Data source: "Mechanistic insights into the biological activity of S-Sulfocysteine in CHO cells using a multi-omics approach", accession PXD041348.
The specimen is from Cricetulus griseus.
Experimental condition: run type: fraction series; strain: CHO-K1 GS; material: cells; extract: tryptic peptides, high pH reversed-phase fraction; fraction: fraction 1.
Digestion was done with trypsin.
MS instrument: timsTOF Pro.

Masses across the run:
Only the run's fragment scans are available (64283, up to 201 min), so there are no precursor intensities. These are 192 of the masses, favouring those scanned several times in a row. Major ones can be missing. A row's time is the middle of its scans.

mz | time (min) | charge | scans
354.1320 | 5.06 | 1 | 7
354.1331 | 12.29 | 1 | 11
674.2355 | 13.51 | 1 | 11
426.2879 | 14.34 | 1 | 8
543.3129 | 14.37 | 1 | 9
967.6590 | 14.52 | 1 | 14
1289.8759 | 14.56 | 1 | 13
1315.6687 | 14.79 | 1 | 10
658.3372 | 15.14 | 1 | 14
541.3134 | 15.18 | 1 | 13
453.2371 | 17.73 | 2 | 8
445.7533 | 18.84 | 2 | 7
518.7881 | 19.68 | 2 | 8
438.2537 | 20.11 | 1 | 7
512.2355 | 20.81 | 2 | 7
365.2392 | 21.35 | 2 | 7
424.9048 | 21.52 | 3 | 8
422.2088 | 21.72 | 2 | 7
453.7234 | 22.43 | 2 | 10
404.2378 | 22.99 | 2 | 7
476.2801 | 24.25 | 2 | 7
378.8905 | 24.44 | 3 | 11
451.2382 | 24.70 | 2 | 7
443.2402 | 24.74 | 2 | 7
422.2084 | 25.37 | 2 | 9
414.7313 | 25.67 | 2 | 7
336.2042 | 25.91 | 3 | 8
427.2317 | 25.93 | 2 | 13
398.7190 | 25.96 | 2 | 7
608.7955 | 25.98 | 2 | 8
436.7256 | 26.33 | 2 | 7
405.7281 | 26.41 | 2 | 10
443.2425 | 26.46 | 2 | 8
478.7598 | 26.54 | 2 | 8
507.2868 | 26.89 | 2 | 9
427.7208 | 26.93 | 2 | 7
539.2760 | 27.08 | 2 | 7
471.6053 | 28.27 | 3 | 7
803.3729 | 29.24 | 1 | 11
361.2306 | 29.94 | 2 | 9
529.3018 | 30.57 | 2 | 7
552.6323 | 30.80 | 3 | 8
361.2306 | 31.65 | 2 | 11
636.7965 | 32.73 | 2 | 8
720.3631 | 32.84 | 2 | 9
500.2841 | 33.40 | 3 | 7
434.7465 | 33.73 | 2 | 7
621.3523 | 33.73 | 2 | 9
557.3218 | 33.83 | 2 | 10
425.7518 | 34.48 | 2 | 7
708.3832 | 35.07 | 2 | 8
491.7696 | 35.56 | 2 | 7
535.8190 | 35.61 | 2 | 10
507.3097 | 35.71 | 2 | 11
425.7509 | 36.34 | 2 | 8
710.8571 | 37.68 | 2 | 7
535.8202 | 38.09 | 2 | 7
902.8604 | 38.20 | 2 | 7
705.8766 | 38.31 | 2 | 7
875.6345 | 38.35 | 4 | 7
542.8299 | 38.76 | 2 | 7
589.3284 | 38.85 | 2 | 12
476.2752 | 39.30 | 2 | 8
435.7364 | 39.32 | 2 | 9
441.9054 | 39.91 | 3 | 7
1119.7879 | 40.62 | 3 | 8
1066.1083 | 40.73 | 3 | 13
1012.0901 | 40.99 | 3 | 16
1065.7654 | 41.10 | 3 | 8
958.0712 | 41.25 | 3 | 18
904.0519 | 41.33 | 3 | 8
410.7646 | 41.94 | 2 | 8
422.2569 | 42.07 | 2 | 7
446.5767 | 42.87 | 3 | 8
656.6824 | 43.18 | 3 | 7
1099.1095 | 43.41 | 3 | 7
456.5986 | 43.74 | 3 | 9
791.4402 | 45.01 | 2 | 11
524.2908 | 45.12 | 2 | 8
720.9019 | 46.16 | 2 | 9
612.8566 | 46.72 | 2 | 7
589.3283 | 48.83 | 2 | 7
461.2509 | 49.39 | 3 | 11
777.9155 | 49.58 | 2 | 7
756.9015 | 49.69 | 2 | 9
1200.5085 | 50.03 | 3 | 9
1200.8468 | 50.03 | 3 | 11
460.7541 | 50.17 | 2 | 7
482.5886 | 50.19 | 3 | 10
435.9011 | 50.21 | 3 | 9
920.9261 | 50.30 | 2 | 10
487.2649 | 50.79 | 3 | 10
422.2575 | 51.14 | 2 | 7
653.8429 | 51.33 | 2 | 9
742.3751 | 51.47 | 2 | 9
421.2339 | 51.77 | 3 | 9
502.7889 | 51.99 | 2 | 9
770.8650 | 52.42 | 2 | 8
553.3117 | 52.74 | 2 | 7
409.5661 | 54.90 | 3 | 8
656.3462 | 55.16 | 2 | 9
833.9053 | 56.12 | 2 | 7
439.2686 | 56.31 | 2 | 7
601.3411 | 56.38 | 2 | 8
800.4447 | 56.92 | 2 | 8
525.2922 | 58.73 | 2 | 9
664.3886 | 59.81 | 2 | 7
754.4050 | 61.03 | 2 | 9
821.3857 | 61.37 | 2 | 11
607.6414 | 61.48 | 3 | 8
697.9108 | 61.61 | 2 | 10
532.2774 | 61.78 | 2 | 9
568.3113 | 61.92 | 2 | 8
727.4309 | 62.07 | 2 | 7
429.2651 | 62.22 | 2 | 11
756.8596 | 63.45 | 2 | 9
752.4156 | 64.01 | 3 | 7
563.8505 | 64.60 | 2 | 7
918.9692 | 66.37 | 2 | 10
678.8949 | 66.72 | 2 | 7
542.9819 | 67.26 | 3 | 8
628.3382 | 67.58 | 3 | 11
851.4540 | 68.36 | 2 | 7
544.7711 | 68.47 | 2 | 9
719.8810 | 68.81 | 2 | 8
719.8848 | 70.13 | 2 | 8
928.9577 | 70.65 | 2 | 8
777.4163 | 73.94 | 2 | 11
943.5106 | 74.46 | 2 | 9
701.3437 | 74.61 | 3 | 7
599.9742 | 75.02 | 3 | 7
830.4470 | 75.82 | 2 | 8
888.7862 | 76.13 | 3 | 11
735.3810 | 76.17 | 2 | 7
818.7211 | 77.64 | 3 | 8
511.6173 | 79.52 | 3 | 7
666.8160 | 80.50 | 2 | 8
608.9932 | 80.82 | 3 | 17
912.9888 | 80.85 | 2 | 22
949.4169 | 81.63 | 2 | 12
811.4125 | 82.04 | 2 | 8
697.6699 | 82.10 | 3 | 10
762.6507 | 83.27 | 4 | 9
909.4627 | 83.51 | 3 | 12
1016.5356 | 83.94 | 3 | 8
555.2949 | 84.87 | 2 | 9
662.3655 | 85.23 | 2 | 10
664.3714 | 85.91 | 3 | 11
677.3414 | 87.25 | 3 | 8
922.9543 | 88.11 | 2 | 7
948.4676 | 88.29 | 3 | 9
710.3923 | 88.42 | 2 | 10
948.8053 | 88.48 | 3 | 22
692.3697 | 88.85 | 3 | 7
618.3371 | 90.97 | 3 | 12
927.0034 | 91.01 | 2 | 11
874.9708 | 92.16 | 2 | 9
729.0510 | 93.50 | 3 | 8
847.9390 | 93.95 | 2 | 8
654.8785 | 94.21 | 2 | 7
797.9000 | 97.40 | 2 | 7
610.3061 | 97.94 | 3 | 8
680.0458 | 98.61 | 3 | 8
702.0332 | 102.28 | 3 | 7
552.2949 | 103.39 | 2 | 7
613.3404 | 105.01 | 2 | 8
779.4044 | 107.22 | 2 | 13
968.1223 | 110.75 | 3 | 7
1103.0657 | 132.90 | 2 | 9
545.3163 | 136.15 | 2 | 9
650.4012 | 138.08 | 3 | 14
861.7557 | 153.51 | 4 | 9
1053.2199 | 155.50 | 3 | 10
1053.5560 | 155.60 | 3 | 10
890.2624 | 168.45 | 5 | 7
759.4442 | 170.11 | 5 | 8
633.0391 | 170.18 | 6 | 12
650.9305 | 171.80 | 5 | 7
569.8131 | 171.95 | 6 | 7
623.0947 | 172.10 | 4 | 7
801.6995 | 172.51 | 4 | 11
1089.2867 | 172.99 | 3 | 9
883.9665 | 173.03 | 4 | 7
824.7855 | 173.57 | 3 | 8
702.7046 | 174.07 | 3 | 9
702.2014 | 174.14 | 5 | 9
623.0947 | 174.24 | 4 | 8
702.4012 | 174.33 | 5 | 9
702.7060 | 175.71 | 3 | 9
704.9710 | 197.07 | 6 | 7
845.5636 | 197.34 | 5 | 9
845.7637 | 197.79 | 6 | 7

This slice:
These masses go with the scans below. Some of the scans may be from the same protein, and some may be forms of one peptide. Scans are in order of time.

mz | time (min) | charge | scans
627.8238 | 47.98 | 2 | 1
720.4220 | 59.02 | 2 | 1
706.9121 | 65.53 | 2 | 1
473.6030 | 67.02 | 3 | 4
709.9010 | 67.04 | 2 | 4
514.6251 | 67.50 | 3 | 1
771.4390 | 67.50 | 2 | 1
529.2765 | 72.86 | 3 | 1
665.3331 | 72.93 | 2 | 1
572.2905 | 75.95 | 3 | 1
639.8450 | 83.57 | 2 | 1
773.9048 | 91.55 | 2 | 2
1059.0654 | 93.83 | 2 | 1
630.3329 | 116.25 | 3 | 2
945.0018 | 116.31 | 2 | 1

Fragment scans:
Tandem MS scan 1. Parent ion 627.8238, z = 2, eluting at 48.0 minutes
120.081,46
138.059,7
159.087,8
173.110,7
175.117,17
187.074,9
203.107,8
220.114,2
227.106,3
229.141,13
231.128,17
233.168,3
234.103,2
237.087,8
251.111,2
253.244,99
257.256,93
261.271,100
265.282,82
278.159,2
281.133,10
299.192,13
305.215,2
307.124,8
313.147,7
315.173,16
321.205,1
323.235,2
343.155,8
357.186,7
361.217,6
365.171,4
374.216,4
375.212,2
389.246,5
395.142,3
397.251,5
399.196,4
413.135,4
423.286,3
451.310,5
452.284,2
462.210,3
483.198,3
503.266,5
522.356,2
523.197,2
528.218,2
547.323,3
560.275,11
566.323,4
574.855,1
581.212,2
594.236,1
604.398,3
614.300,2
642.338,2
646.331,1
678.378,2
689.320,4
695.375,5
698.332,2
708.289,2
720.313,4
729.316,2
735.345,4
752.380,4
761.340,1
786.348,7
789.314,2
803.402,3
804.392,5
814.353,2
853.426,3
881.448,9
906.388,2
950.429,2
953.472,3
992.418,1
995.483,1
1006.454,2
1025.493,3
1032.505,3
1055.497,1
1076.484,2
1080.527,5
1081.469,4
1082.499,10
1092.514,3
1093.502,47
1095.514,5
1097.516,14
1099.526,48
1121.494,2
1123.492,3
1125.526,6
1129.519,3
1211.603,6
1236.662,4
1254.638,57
Fragment annotation: 1254.64 (precursor) | 120.08 (imm F) | 175.12 (y1) | 560.28 (y5) | 881.45 (b5) | 786.35 (y7-NH3) | 357.19 (y3-NH3) | 695.38 (b3) | 503.27 (y4) | 1080.53 (b7) | 689.32 (y6) | 374.22 (y3) | 566.32 (b2) | 752.38 (b4) | 452.28 (b1) | 305.22 (cleaved tag)
ID: (+304.21)-FNEGEAQR
ID confidence: medium
Also possible: -
Protein: Ribosome-binding protein 1 (Rrbp1, A0A9J7G634), if the peptide is right

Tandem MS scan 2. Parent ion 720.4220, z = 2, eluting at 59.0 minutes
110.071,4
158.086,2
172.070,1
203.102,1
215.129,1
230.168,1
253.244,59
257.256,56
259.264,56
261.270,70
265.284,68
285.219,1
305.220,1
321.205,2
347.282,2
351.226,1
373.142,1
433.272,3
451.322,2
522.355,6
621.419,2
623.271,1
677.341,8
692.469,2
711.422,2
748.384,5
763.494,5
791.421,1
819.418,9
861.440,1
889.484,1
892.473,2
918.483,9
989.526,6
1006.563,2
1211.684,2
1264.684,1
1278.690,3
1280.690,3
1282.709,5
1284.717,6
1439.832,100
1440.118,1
Fragment annotation: 1439.83 (precursor) | 918.48 (b6) | 819.42 (b5) | 677.34 (b3) | 522.36 (y2) | 989.53 (b7) | 763.49 (y5) | 748.38 (b4) | 433.27 (b1) | 621.42 (y3) | 692.47 (y4) | 451.32 (y1) | 711.42 (precursor-H2O^2+) | 791.42 (a5)
ID: (+304.21)-QEDAAVAK(+304.21)
ID confidence: fairly high
Also possible: -
Protein: Ribosome-binding protein 1 (Rrbp1, A0A9J7G634)

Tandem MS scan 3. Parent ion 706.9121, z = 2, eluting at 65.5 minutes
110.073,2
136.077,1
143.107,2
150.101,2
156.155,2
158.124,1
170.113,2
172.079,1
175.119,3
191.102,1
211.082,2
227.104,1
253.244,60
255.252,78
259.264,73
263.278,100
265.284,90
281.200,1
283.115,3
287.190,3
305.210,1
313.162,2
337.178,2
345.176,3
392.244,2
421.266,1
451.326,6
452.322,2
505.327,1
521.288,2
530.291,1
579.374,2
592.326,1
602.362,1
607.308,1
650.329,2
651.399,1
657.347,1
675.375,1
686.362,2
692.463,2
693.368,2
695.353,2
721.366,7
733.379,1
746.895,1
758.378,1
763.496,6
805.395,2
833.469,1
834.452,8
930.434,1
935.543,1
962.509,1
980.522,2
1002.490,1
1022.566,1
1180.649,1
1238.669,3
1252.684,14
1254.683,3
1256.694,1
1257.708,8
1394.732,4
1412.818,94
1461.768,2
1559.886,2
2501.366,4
Fragment annotation: 1412.82 (precursor) | 834.45 (b5) | 721.37 (b4) | 763.50 (y4) | 650.33 (b3) | 521.29 (b2) | 392.24 (b1) | 693.37 (a4) | 579.37 (y2) | 692.46 (y3) | 962.51 (b6)
ID: (+304.21)-SEEALQK(+304.21)
ID confidence: fairly high
Also possible: -
Protein: Ribosome-binding protein 1 (Rrbp1, A0A9J7G634)

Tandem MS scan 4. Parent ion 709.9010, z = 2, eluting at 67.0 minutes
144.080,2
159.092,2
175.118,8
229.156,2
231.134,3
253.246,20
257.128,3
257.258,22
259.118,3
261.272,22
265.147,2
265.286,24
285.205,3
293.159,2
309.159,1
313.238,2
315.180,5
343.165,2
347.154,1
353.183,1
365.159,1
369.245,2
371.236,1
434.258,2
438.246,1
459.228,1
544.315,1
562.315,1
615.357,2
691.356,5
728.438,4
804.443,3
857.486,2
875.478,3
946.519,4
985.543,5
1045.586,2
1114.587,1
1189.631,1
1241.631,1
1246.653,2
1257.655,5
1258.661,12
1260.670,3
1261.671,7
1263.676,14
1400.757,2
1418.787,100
Fragment annotation: 1418.79 (precursor) | 175.12 (y1) | 691.36 (b3) | 985.54 (y9) | 946.52 (b6) | 728.44 (y7) | 875.48 (b5) | 804.44 (b4) | 857.49 (y8) | 434.26 (b1) | 615.36 (y6) | 1045.59 (b7) | 544.32 (y5) | 562.32 (b2)
ID: (+304.21)-EQEIAAVQAR
ID confidence: fairly high
Also possible: -
Protein: Ribosome-binding protein 1 (Rrbp1, A0A9J7G634)

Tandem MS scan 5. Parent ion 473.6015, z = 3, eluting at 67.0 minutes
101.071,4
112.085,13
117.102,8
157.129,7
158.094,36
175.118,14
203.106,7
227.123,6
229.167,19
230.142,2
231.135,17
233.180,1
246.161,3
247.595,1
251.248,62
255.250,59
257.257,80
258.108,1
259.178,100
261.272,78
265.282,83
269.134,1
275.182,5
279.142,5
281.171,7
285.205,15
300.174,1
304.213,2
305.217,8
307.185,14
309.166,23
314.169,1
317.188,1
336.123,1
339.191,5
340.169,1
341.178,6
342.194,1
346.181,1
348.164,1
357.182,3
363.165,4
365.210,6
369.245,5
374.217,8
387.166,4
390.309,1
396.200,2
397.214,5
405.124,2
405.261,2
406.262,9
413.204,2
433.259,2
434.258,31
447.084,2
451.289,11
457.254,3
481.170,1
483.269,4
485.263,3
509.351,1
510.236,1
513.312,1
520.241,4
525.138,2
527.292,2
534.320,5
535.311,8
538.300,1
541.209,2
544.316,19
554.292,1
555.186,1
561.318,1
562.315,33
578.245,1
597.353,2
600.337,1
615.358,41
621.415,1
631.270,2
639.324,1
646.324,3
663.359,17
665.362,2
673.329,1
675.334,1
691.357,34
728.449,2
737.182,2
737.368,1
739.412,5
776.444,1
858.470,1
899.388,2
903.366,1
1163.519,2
The same neutral mass as scan 4, at another charge and at about the same time. Shared peaks include that scan's b1, b2, b3, y1, y5, y6 and y7.
Fragment annotation: 615.36 (y6) | 158.09 (y1-NH3) | 691.36 (b3) | 562.32 (b2) | 434.26 (b1) | 544.32 (y5) | 663.36 (a3) | 175.12 (y1) | 406.26 (a1) | 305.22 (cleaved tag) | 374.22 (y3) | 534.32 (a2) | 101.07 (imm Q) | 357.18 (y3-NH3) | 728.45 (y7) | 527.29 (y5-NH3) | 314.17 (internal-EIA) | 858.47 (b5-NH3)
ID: (+304.21)-EQEIAAVQAR
ID confidence: high
Also possible: -
Protein: Ribosome-binding protein 1 (Rrbp1, A0A9J7G634)

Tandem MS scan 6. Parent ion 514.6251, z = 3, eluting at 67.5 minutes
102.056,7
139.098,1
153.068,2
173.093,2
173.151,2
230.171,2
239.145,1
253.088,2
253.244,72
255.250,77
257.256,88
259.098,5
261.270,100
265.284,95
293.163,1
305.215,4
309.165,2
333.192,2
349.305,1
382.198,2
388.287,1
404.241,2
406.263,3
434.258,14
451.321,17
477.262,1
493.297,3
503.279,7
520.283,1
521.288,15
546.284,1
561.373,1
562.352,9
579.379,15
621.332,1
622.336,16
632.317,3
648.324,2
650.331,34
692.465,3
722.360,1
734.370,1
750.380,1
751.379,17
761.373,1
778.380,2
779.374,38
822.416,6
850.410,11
Relative to scan 3, this peptide measures about 129.04 Da heavier. Recurring here: scan 3's y2 and y3. Shifted by that mass: scan 3's b1 to 521.29 (b2 here), b2 to 650.33 (b3 here), b3 to 779.37 (b4 here), b4 to 850.41 (b5 here).
Fragment annotation: 779.37 (b4) | 650.33 (b3) | 451.32 (y1) | 751.38 (a4) | 622.34 (a3) | 521.29 (b2) | 579.38 (y2) | 434.26 (b1) | 850.41 (b5) | 562.35 (y2-NH3) | 503.28 (b2-H2O) | 102.06 (imm E) | 822.42 (a5) | 305.22 (cleaved tag) | 493.30 (a2) | 406.26 (a1) | 632.32 (b3-H2O) | 692.47 (y3) | 761.37 (b4-H2O)
ID: (+304.21)-ESEEALQK(+304.21)
ID confidence: high
Also possible: -
Protein: Ribosome-binding protein 1 (Rrbp1, A0A9J7G634)

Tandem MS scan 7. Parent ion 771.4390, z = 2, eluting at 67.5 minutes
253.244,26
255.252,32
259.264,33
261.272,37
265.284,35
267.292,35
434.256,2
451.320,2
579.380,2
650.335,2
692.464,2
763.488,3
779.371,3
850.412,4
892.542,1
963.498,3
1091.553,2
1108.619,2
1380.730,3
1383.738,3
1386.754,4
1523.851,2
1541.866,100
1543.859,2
The same neutral mass as scan 6, at another charge and at about the same time. Shared peaks include scan 6's b1, b3, b4, b5, y1, y2 and y3.
Fragment annotation: 1541.87 (precursor) | 850.41 (b5) | 779.37 (b4) | 963.50 (b6) | 579.38 (y2) | 692.46 (y3) | 1091.55 (b7) | 451.32 (y1) | 650.34 (b3) | 1108.62 (y7) | 434.26 (b1) | 892.54 (y5)
ID: (+304.21)-ESEEALQK(+304.21)
ID confidence: fairly high
Also possible: -
Protein: Ribosome-binding protein 1 (Rrbp1, A0A9J7G634)

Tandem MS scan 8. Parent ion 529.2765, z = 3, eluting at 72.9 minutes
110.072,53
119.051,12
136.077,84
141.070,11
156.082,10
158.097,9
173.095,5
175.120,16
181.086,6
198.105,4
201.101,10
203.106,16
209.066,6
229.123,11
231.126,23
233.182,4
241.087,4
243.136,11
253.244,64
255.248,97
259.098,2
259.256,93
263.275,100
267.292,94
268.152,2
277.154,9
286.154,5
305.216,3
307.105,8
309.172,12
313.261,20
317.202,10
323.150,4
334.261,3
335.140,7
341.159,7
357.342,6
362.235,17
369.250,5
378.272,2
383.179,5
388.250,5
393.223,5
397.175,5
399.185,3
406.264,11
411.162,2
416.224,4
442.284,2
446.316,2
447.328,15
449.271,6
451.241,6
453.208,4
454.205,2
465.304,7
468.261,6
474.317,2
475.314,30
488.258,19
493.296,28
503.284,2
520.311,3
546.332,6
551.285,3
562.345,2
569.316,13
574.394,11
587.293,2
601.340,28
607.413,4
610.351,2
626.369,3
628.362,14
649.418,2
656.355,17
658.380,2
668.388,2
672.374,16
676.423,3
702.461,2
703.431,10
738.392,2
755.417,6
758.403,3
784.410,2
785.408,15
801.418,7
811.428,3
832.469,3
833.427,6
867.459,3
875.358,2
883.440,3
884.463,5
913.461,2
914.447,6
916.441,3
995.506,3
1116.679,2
Fragment annotation: 136.08 (imm Y) | 493.30 (b2) | 601.34 (y5) | 488.26 (y4) | 656.36 (b3) | 175.12 (y1) | 672.37 (y6) | 785.41 (b4) | 628.36 (a3) | 406.26 (b1) | 465.30 (a2) | 801.42 (y7) | 914.45 (b5) | 286.15 (y2-NH3) | 305.22 (cleaved tag) | 784.41 (y7-NH3) | 378.27 (a1)
ID: (+304.21)-TSYEEALANQR
ID confidence: high
Also possible: -
Protein: Ribosome-binding protein 1 (Rrbp1, A0A9J7G634)

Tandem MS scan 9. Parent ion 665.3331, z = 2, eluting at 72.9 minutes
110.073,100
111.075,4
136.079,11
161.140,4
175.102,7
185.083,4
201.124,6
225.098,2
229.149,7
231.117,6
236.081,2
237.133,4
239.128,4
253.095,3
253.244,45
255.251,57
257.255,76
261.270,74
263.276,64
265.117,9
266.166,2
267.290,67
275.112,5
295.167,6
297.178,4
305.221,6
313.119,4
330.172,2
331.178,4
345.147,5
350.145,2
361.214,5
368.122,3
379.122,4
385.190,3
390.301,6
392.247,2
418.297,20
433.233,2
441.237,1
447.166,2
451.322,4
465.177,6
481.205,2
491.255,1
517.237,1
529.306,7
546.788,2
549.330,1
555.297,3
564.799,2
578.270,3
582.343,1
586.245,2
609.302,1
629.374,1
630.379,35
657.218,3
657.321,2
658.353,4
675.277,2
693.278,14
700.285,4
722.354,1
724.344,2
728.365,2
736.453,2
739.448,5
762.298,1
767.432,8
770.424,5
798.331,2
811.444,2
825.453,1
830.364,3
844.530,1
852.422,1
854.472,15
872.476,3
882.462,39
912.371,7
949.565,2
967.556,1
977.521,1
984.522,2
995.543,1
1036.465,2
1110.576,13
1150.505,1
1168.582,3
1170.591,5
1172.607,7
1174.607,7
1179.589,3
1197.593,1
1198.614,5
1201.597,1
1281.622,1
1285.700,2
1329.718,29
Fragment annotation: 110.07 (imm H) | 882.46 (b5) | 630.38 (b3) | 418.30 (b1) | 854.47 (a5) | 693.28 (internal-PDHDLD) | 1110.58 (b7) | 767.43 (b4) | 912.37 (y8) | 390.30 (a1) | 111.08 (imm H 13C) | 700.29 (y6) | 1179.59 (b8-H2O) | 481.21 (internal-DHDL) | 546.79 (b7-H2O^2+) | 350.15 (internal-PDH) | 1197.59 (b8) | 995.54 (b6) | 967.56 (a6) | 977.52 (b6-H2O)
ID: (+304.21)-IPDHDLDSN
ID confidence: high
Also possible: -
Protein: Ribosome-binding protein 1 (Rrbp1, A0A9J7G634)

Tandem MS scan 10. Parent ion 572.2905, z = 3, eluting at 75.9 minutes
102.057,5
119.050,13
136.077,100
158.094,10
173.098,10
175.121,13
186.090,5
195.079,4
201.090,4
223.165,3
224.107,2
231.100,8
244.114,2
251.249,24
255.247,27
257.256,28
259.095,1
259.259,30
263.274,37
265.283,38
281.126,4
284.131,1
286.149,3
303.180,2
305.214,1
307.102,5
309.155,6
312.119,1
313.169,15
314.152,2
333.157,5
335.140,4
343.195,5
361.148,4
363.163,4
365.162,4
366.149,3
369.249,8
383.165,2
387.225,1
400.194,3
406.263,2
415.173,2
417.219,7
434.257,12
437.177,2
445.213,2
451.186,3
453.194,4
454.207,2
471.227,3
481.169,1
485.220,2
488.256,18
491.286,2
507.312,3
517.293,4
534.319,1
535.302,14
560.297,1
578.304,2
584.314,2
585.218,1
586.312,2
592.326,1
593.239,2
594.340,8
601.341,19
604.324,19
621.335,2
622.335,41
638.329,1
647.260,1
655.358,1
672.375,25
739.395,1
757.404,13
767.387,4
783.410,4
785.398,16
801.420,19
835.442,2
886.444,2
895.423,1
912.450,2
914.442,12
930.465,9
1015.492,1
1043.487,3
Against scan 8, this peptide measures about 129.04 Da heavier. Recurring here: scan 8's y1, y4, y5, y6 and y7. Shifted by that mass: scan 8's b1 to 535.30 (b2 here), b2 to 622.34 (b3 here), b3 to 785.40 (b4 here), b4 to 914.44 (b5 here), b5 to 1043.49 (b6 here).
Fragment annotation: 136.08 (imm Y) | 622.34 (b3) | 672.38 (y6) | 604.32 (b3-H2O) | 801.42 (y7) | 601.34 (y5) | 488.26 (y4) | 785.40 (b4) | 535.30 (b2) | 757.40 (a4) | 175.12 (y1) | 434.26 (b1) | 914.44 (b5) | 158.09 (y1-NH3) | 930.47 (y8) | 594.34 (a3) | 417.22 (y3) | 517.29 (b2-H2O) | 783.41 (y7-H2O) | 767.39 (b4-H2O) | 507.31 (a2) | 400.19 (y3-NH3) | 286.15 (y2-NH3) | 1043.49 (b6) | 471.23 (y4-NH3) | 406.26 (a1) | 886.44 (a5) | 912.45 (y8-H2O) | 584.31 (y5-NH3) | 303.18 (y2) | 655.36 (y6-NH3) | 305.21 (cleaved tag) | 1015.49 (a6)
ID: (+304.21)-ETSYEEALANQR
ID confidence: high
Also possible: -
Protein: Ribosome-binding protein 1 (Rrbp1, A0A9J7G634)

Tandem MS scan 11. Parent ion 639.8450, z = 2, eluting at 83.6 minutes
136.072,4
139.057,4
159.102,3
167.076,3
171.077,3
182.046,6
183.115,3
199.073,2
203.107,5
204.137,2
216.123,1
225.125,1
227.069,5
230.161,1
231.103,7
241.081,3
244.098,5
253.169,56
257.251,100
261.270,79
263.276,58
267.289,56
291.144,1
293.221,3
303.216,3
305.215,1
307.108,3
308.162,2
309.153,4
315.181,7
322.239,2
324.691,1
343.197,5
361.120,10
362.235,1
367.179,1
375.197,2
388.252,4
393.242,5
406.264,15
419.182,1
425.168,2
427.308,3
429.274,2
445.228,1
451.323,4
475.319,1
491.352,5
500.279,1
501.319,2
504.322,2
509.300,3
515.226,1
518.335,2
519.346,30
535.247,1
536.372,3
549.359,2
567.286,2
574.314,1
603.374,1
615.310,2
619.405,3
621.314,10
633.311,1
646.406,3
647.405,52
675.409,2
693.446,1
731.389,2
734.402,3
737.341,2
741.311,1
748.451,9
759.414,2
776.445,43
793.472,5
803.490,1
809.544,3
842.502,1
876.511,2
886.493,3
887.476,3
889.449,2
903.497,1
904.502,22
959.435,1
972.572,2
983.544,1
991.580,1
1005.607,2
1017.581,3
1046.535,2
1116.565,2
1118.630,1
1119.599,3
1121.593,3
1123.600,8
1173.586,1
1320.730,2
Fragment annotation: 647.41 (b3) | 776.45 (b4) | 519.35 (b2) | 904.50 (b5) | 406.26 (b1) | 748.45 (a4) | 491.35 (a2) | 1017.58 (b6) | 886.49 (b5-H2O) | 619.41 (a3) | 887.48 (b5-NH3) | 759.41 (b4-NH3) | 876.51 (a5) | 305.22 (cleaved tag)
ID: (+304.21)-TLQEQLEN
ID confidence: fairly high
Also possible: -
Protein: Ribosome-binding protein 1 (Rrbp1, A0A9J7G634)

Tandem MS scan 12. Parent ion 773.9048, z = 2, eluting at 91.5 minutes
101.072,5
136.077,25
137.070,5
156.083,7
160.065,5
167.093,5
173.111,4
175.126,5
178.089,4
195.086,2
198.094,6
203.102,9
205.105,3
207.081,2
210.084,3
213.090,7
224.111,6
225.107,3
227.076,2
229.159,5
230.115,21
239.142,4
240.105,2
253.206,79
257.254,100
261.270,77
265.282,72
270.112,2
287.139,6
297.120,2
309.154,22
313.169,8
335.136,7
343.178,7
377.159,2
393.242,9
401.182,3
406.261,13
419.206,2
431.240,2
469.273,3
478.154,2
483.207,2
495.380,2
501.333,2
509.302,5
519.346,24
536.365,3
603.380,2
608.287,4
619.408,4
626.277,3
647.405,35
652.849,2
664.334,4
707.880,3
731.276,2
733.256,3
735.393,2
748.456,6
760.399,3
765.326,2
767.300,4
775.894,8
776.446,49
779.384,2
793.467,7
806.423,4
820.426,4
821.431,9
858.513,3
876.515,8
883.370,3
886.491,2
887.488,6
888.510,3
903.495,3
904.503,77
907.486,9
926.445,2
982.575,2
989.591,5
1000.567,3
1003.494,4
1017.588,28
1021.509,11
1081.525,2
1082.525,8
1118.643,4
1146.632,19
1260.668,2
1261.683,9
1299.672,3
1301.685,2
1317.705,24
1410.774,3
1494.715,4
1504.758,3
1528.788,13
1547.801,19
Against scan 11, the neutral mass is about 268.12 Da heavier. Recurring here: scan 11's b1, b2, b3, b4, b5 and b6.
Fragment annotation: 904.50 (b5) | 776.45 (b4) | 647.41 (b3) | 1017.59 (b6) | 1317.71 (b9) | 519.35 (b2) | 230.12 (y2) | 1146.63 (b7) | 406.26 (b1) | 876.52 (a5) | 213.09 (y2-NH3) | 748.46 (a4) | 287.14 (y3) | 887.49 (b5-NH3) | 101.07 (imm Q) | 989.59 (a6) | 619.41 (a3) | 1118.64 (a7) | 1000.57 (b6-NH3) | 626.28 (y6-NH3) | 401.18 (y4) | 1299.67 (b9-H2O) | 883.37 (y8-NH3) | 1260.67 (b8) | 501.33 (b2-H2O) | 886.49 (b5-H2O) | 270.11 (y3-NH3)
ID: (+304.21)-TLQEQLENGPN
ID confidence: high
Also possible: -
Protein: Ribosome-binding protein 1 (Rrbp1, A0A9J7G634)

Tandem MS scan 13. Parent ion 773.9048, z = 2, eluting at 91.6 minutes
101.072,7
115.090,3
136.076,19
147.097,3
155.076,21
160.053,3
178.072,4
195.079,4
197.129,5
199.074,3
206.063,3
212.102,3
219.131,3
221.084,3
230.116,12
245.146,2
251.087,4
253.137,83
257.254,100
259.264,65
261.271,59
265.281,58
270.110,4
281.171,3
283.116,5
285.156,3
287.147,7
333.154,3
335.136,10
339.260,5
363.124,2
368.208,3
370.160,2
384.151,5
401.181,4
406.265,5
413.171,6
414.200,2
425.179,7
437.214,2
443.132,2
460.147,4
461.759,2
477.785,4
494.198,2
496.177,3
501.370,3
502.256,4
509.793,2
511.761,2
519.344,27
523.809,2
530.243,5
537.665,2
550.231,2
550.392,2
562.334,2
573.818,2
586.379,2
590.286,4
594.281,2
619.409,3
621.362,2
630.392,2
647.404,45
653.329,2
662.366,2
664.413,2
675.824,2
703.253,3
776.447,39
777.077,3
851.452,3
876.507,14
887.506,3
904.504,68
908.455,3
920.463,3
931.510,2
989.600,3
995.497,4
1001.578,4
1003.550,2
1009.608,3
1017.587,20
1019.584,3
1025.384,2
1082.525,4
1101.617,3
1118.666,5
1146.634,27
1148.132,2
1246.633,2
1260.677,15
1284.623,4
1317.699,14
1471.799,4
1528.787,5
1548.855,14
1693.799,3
The same precursor as scan 12 and at about the same time. Recurring here: that scan's b4, b5, b6, b7, b8, b9, y2 and y4.
Fragment annotation: 904.50 (b5) | 647.40 (b3) | 776.45 (b4) | 1146.63 (b7) | 519.34 (b2) | 1017.59 (b6) | 1260.68 (b8) | 876.51 (a5) | 1317.70 (b9) | 230.12 (y2) | 101.07 (imm Q) | 406.27 (b1) | 384.15 (y4-NH3) | 401.18 (y4) | 270.11 (y3-NH3) | 989.60 (a6) | 212.10 (y2-H2O) | 619.41 (a3) | 414.20 (internal-LENG)
ID: (+304.21)-TLQEQLENGPN
ID confidence: high
Also possible: -
Protein: Ribosome-binding protein 1 (Rrbp1, A0A9J7G634)

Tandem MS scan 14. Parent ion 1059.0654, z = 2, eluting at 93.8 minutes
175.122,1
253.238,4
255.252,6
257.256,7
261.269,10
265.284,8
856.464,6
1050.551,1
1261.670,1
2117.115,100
Fragment annotation: 2117.12 (precursor) | 856.46 (y8) | 175.12 (y1) | 1050.55 (precursor-NH3^2+) | 1261.67 (b8)
ID: (+304.21)-TLQEQLEN(+0.98)GPNTQLAR
ID confidence: low
Also possible: (+304.21)-TLQEQLENGPNTQLAR with an M+1 precursor, very low
Protein: Ribosome-binding protein 1 (Rrbp1, A0A9J7G634), if the peptide is right

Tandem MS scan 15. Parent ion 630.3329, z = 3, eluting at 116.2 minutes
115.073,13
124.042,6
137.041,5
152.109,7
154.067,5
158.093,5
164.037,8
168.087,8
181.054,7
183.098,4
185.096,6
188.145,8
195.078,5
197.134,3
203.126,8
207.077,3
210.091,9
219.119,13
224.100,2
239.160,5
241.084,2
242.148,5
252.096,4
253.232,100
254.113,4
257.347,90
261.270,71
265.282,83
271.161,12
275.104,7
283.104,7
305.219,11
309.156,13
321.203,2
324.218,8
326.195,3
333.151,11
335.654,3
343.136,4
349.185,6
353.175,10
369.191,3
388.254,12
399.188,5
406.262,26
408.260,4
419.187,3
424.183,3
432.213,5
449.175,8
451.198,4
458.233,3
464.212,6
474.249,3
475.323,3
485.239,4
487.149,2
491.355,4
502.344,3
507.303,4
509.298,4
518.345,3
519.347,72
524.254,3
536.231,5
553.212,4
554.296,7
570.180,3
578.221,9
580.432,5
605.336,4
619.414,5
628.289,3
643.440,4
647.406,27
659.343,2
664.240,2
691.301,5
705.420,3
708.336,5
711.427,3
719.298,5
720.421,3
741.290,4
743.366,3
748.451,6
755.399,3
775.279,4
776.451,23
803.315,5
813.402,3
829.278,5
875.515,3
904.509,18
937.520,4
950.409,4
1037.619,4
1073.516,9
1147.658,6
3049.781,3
Relative to scan 12, the neutral mass is about 342.18 Da heavier. Recurring here: scan 12's b1, b2, b3, b4 and b5. Moved by the same mass: that scan's y4 to 743.37 (y7 here).
Fragment annotation: 519.35 (b2) | 647.41 (b3) | 406.26 (b1) | 776.45 (b4) | 904.51 (b5) | 554.30 (y5-H2O) | 748.45 (a4) | 619.41 (a3) | 242.15 (y2-H2O) | 491.36 (a2) | 743.37 (y7)
ID: (+304.21)-TLQEQLENGPNTQL
ID confidence: fairly high
Also possible: -
Protein: Ribosome-binding protein 1 (Rrbp1, A0A9J7G634)

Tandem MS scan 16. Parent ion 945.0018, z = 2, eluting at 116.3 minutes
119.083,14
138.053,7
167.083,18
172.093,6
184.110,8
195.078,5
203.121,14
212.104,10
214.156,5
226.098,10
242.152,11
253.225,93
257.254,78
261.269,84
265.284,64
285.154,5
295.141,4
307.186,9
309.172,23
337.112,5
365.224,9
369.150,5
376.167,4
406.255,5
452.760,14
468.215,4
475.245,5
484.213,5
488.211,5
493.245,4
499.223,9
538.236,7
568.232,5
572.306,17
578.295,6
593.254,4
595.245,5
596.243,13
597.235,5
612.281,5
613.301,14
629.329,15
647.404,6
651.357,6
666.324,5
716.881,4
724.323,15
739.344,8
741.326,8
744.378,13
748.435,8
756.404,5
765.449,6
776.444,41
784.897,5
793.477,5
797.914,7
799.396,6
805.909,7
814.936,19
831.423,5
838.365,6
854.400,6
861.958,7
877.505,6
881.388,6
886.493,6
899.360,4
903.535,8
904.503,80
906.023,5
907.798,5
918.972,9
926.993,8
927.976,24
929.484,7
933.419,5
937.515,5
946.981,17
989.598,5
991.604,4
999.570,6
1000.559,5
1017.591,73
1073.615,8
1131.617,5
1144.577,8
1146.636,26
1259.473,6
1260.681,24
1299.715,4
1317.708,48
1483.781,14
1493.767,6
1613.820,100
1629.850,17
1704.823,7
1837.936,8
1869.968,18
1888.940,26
Same neutral mass as scan 15, at another charge and at about the same time. The peaks in common include that scan's b1, b3, b4 and b5.
Fragment annotation: 904.50 (b5) | 1017.59 (b6) | 1317.71 (b9) | 776.44 (b4) | 1146.64 (b7) | 1260.68 (b8) | 1629.85 (b12) | 572.31 (y5) | 629.33 (y6) | 242.15 (y2-H2O) | 886.49 (b5-H2O) | 647.40 (b3) | 854.40 (y8-H2O) | 999.57 (b6-H2O) | 1000.56 (b6-NH3) | 989.60 (a6) | 475.25 (y4) | 406.26 (b1)
ID: (+304.21)-TLQEQLENGPNTQL
ID confidence: high
Also possible: -
Protein: Ribosome-binding protein 1 (Rrbp1, A0A9J7G634)

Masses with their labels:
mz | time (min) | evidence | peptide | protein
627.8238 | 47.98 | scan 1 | (+304.21)-FNEGEAQR (uncertain) | Rrbp1, if the peptide is right
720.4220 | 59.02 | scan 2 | (+304.21)-QEDAAVAK(+304.21) | Rrbp1
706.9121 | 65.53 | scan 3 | (+304.21)-SEEALQK(+304.21) | Rrbp1
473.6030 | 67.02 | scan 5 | (+304.21)-EQEIAAVQAR | Rrbp1
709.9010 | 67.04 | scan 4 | (+304.21)-EQEIAAVQAR | Rrbp1
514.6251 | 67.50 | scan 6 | (+304.21)-ESEEALQK(+304.21) | Rrbp1
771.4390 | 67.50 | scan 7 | (+304.21)-ESEEALQK(+304.21) | Rrbp1
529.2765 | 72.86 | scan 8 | (+304.21)-TSYEEALANQR | Rrbp1
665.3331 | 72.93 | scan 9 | (+304.21)-IPDHDLDSN | Rrbp1
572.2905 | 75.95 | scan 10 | (+304.21)-ETSYEEALANQR | Rrbp1
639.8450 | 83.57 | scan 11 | (+304.21)-TLQEQLEN | Rrbp1
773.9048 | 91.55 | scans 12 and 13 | (+304.21)-TLQEQLENGPN | Rrbp1
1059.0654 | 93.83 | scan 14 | (+304.21)-TLQEQLEN(+0.98)GPNTQLAR (only a guess) | Rrbp1, if the peptide is right
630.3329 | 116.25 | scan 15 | (+304.21)-TLQEQLENGPNTQL | Rrbp1
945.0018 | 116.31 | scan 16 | (+304.21)-TLQEQLENGPNTQL | Rrbp1

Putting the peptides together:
- Scans 2, 3, 4, 5, 6, 7, 8, 9, 10, 11, 12, 13, 15 and 16: 10 peptides of Ribosome-binding protein 1 (Rrbp1, A0A9J7G634). These scans cover residues 35-46, 83-91, 835-842, 874-883, 904-917 and 997-1004 of its 1526 residues. Scans 1 and 14 may belong here too.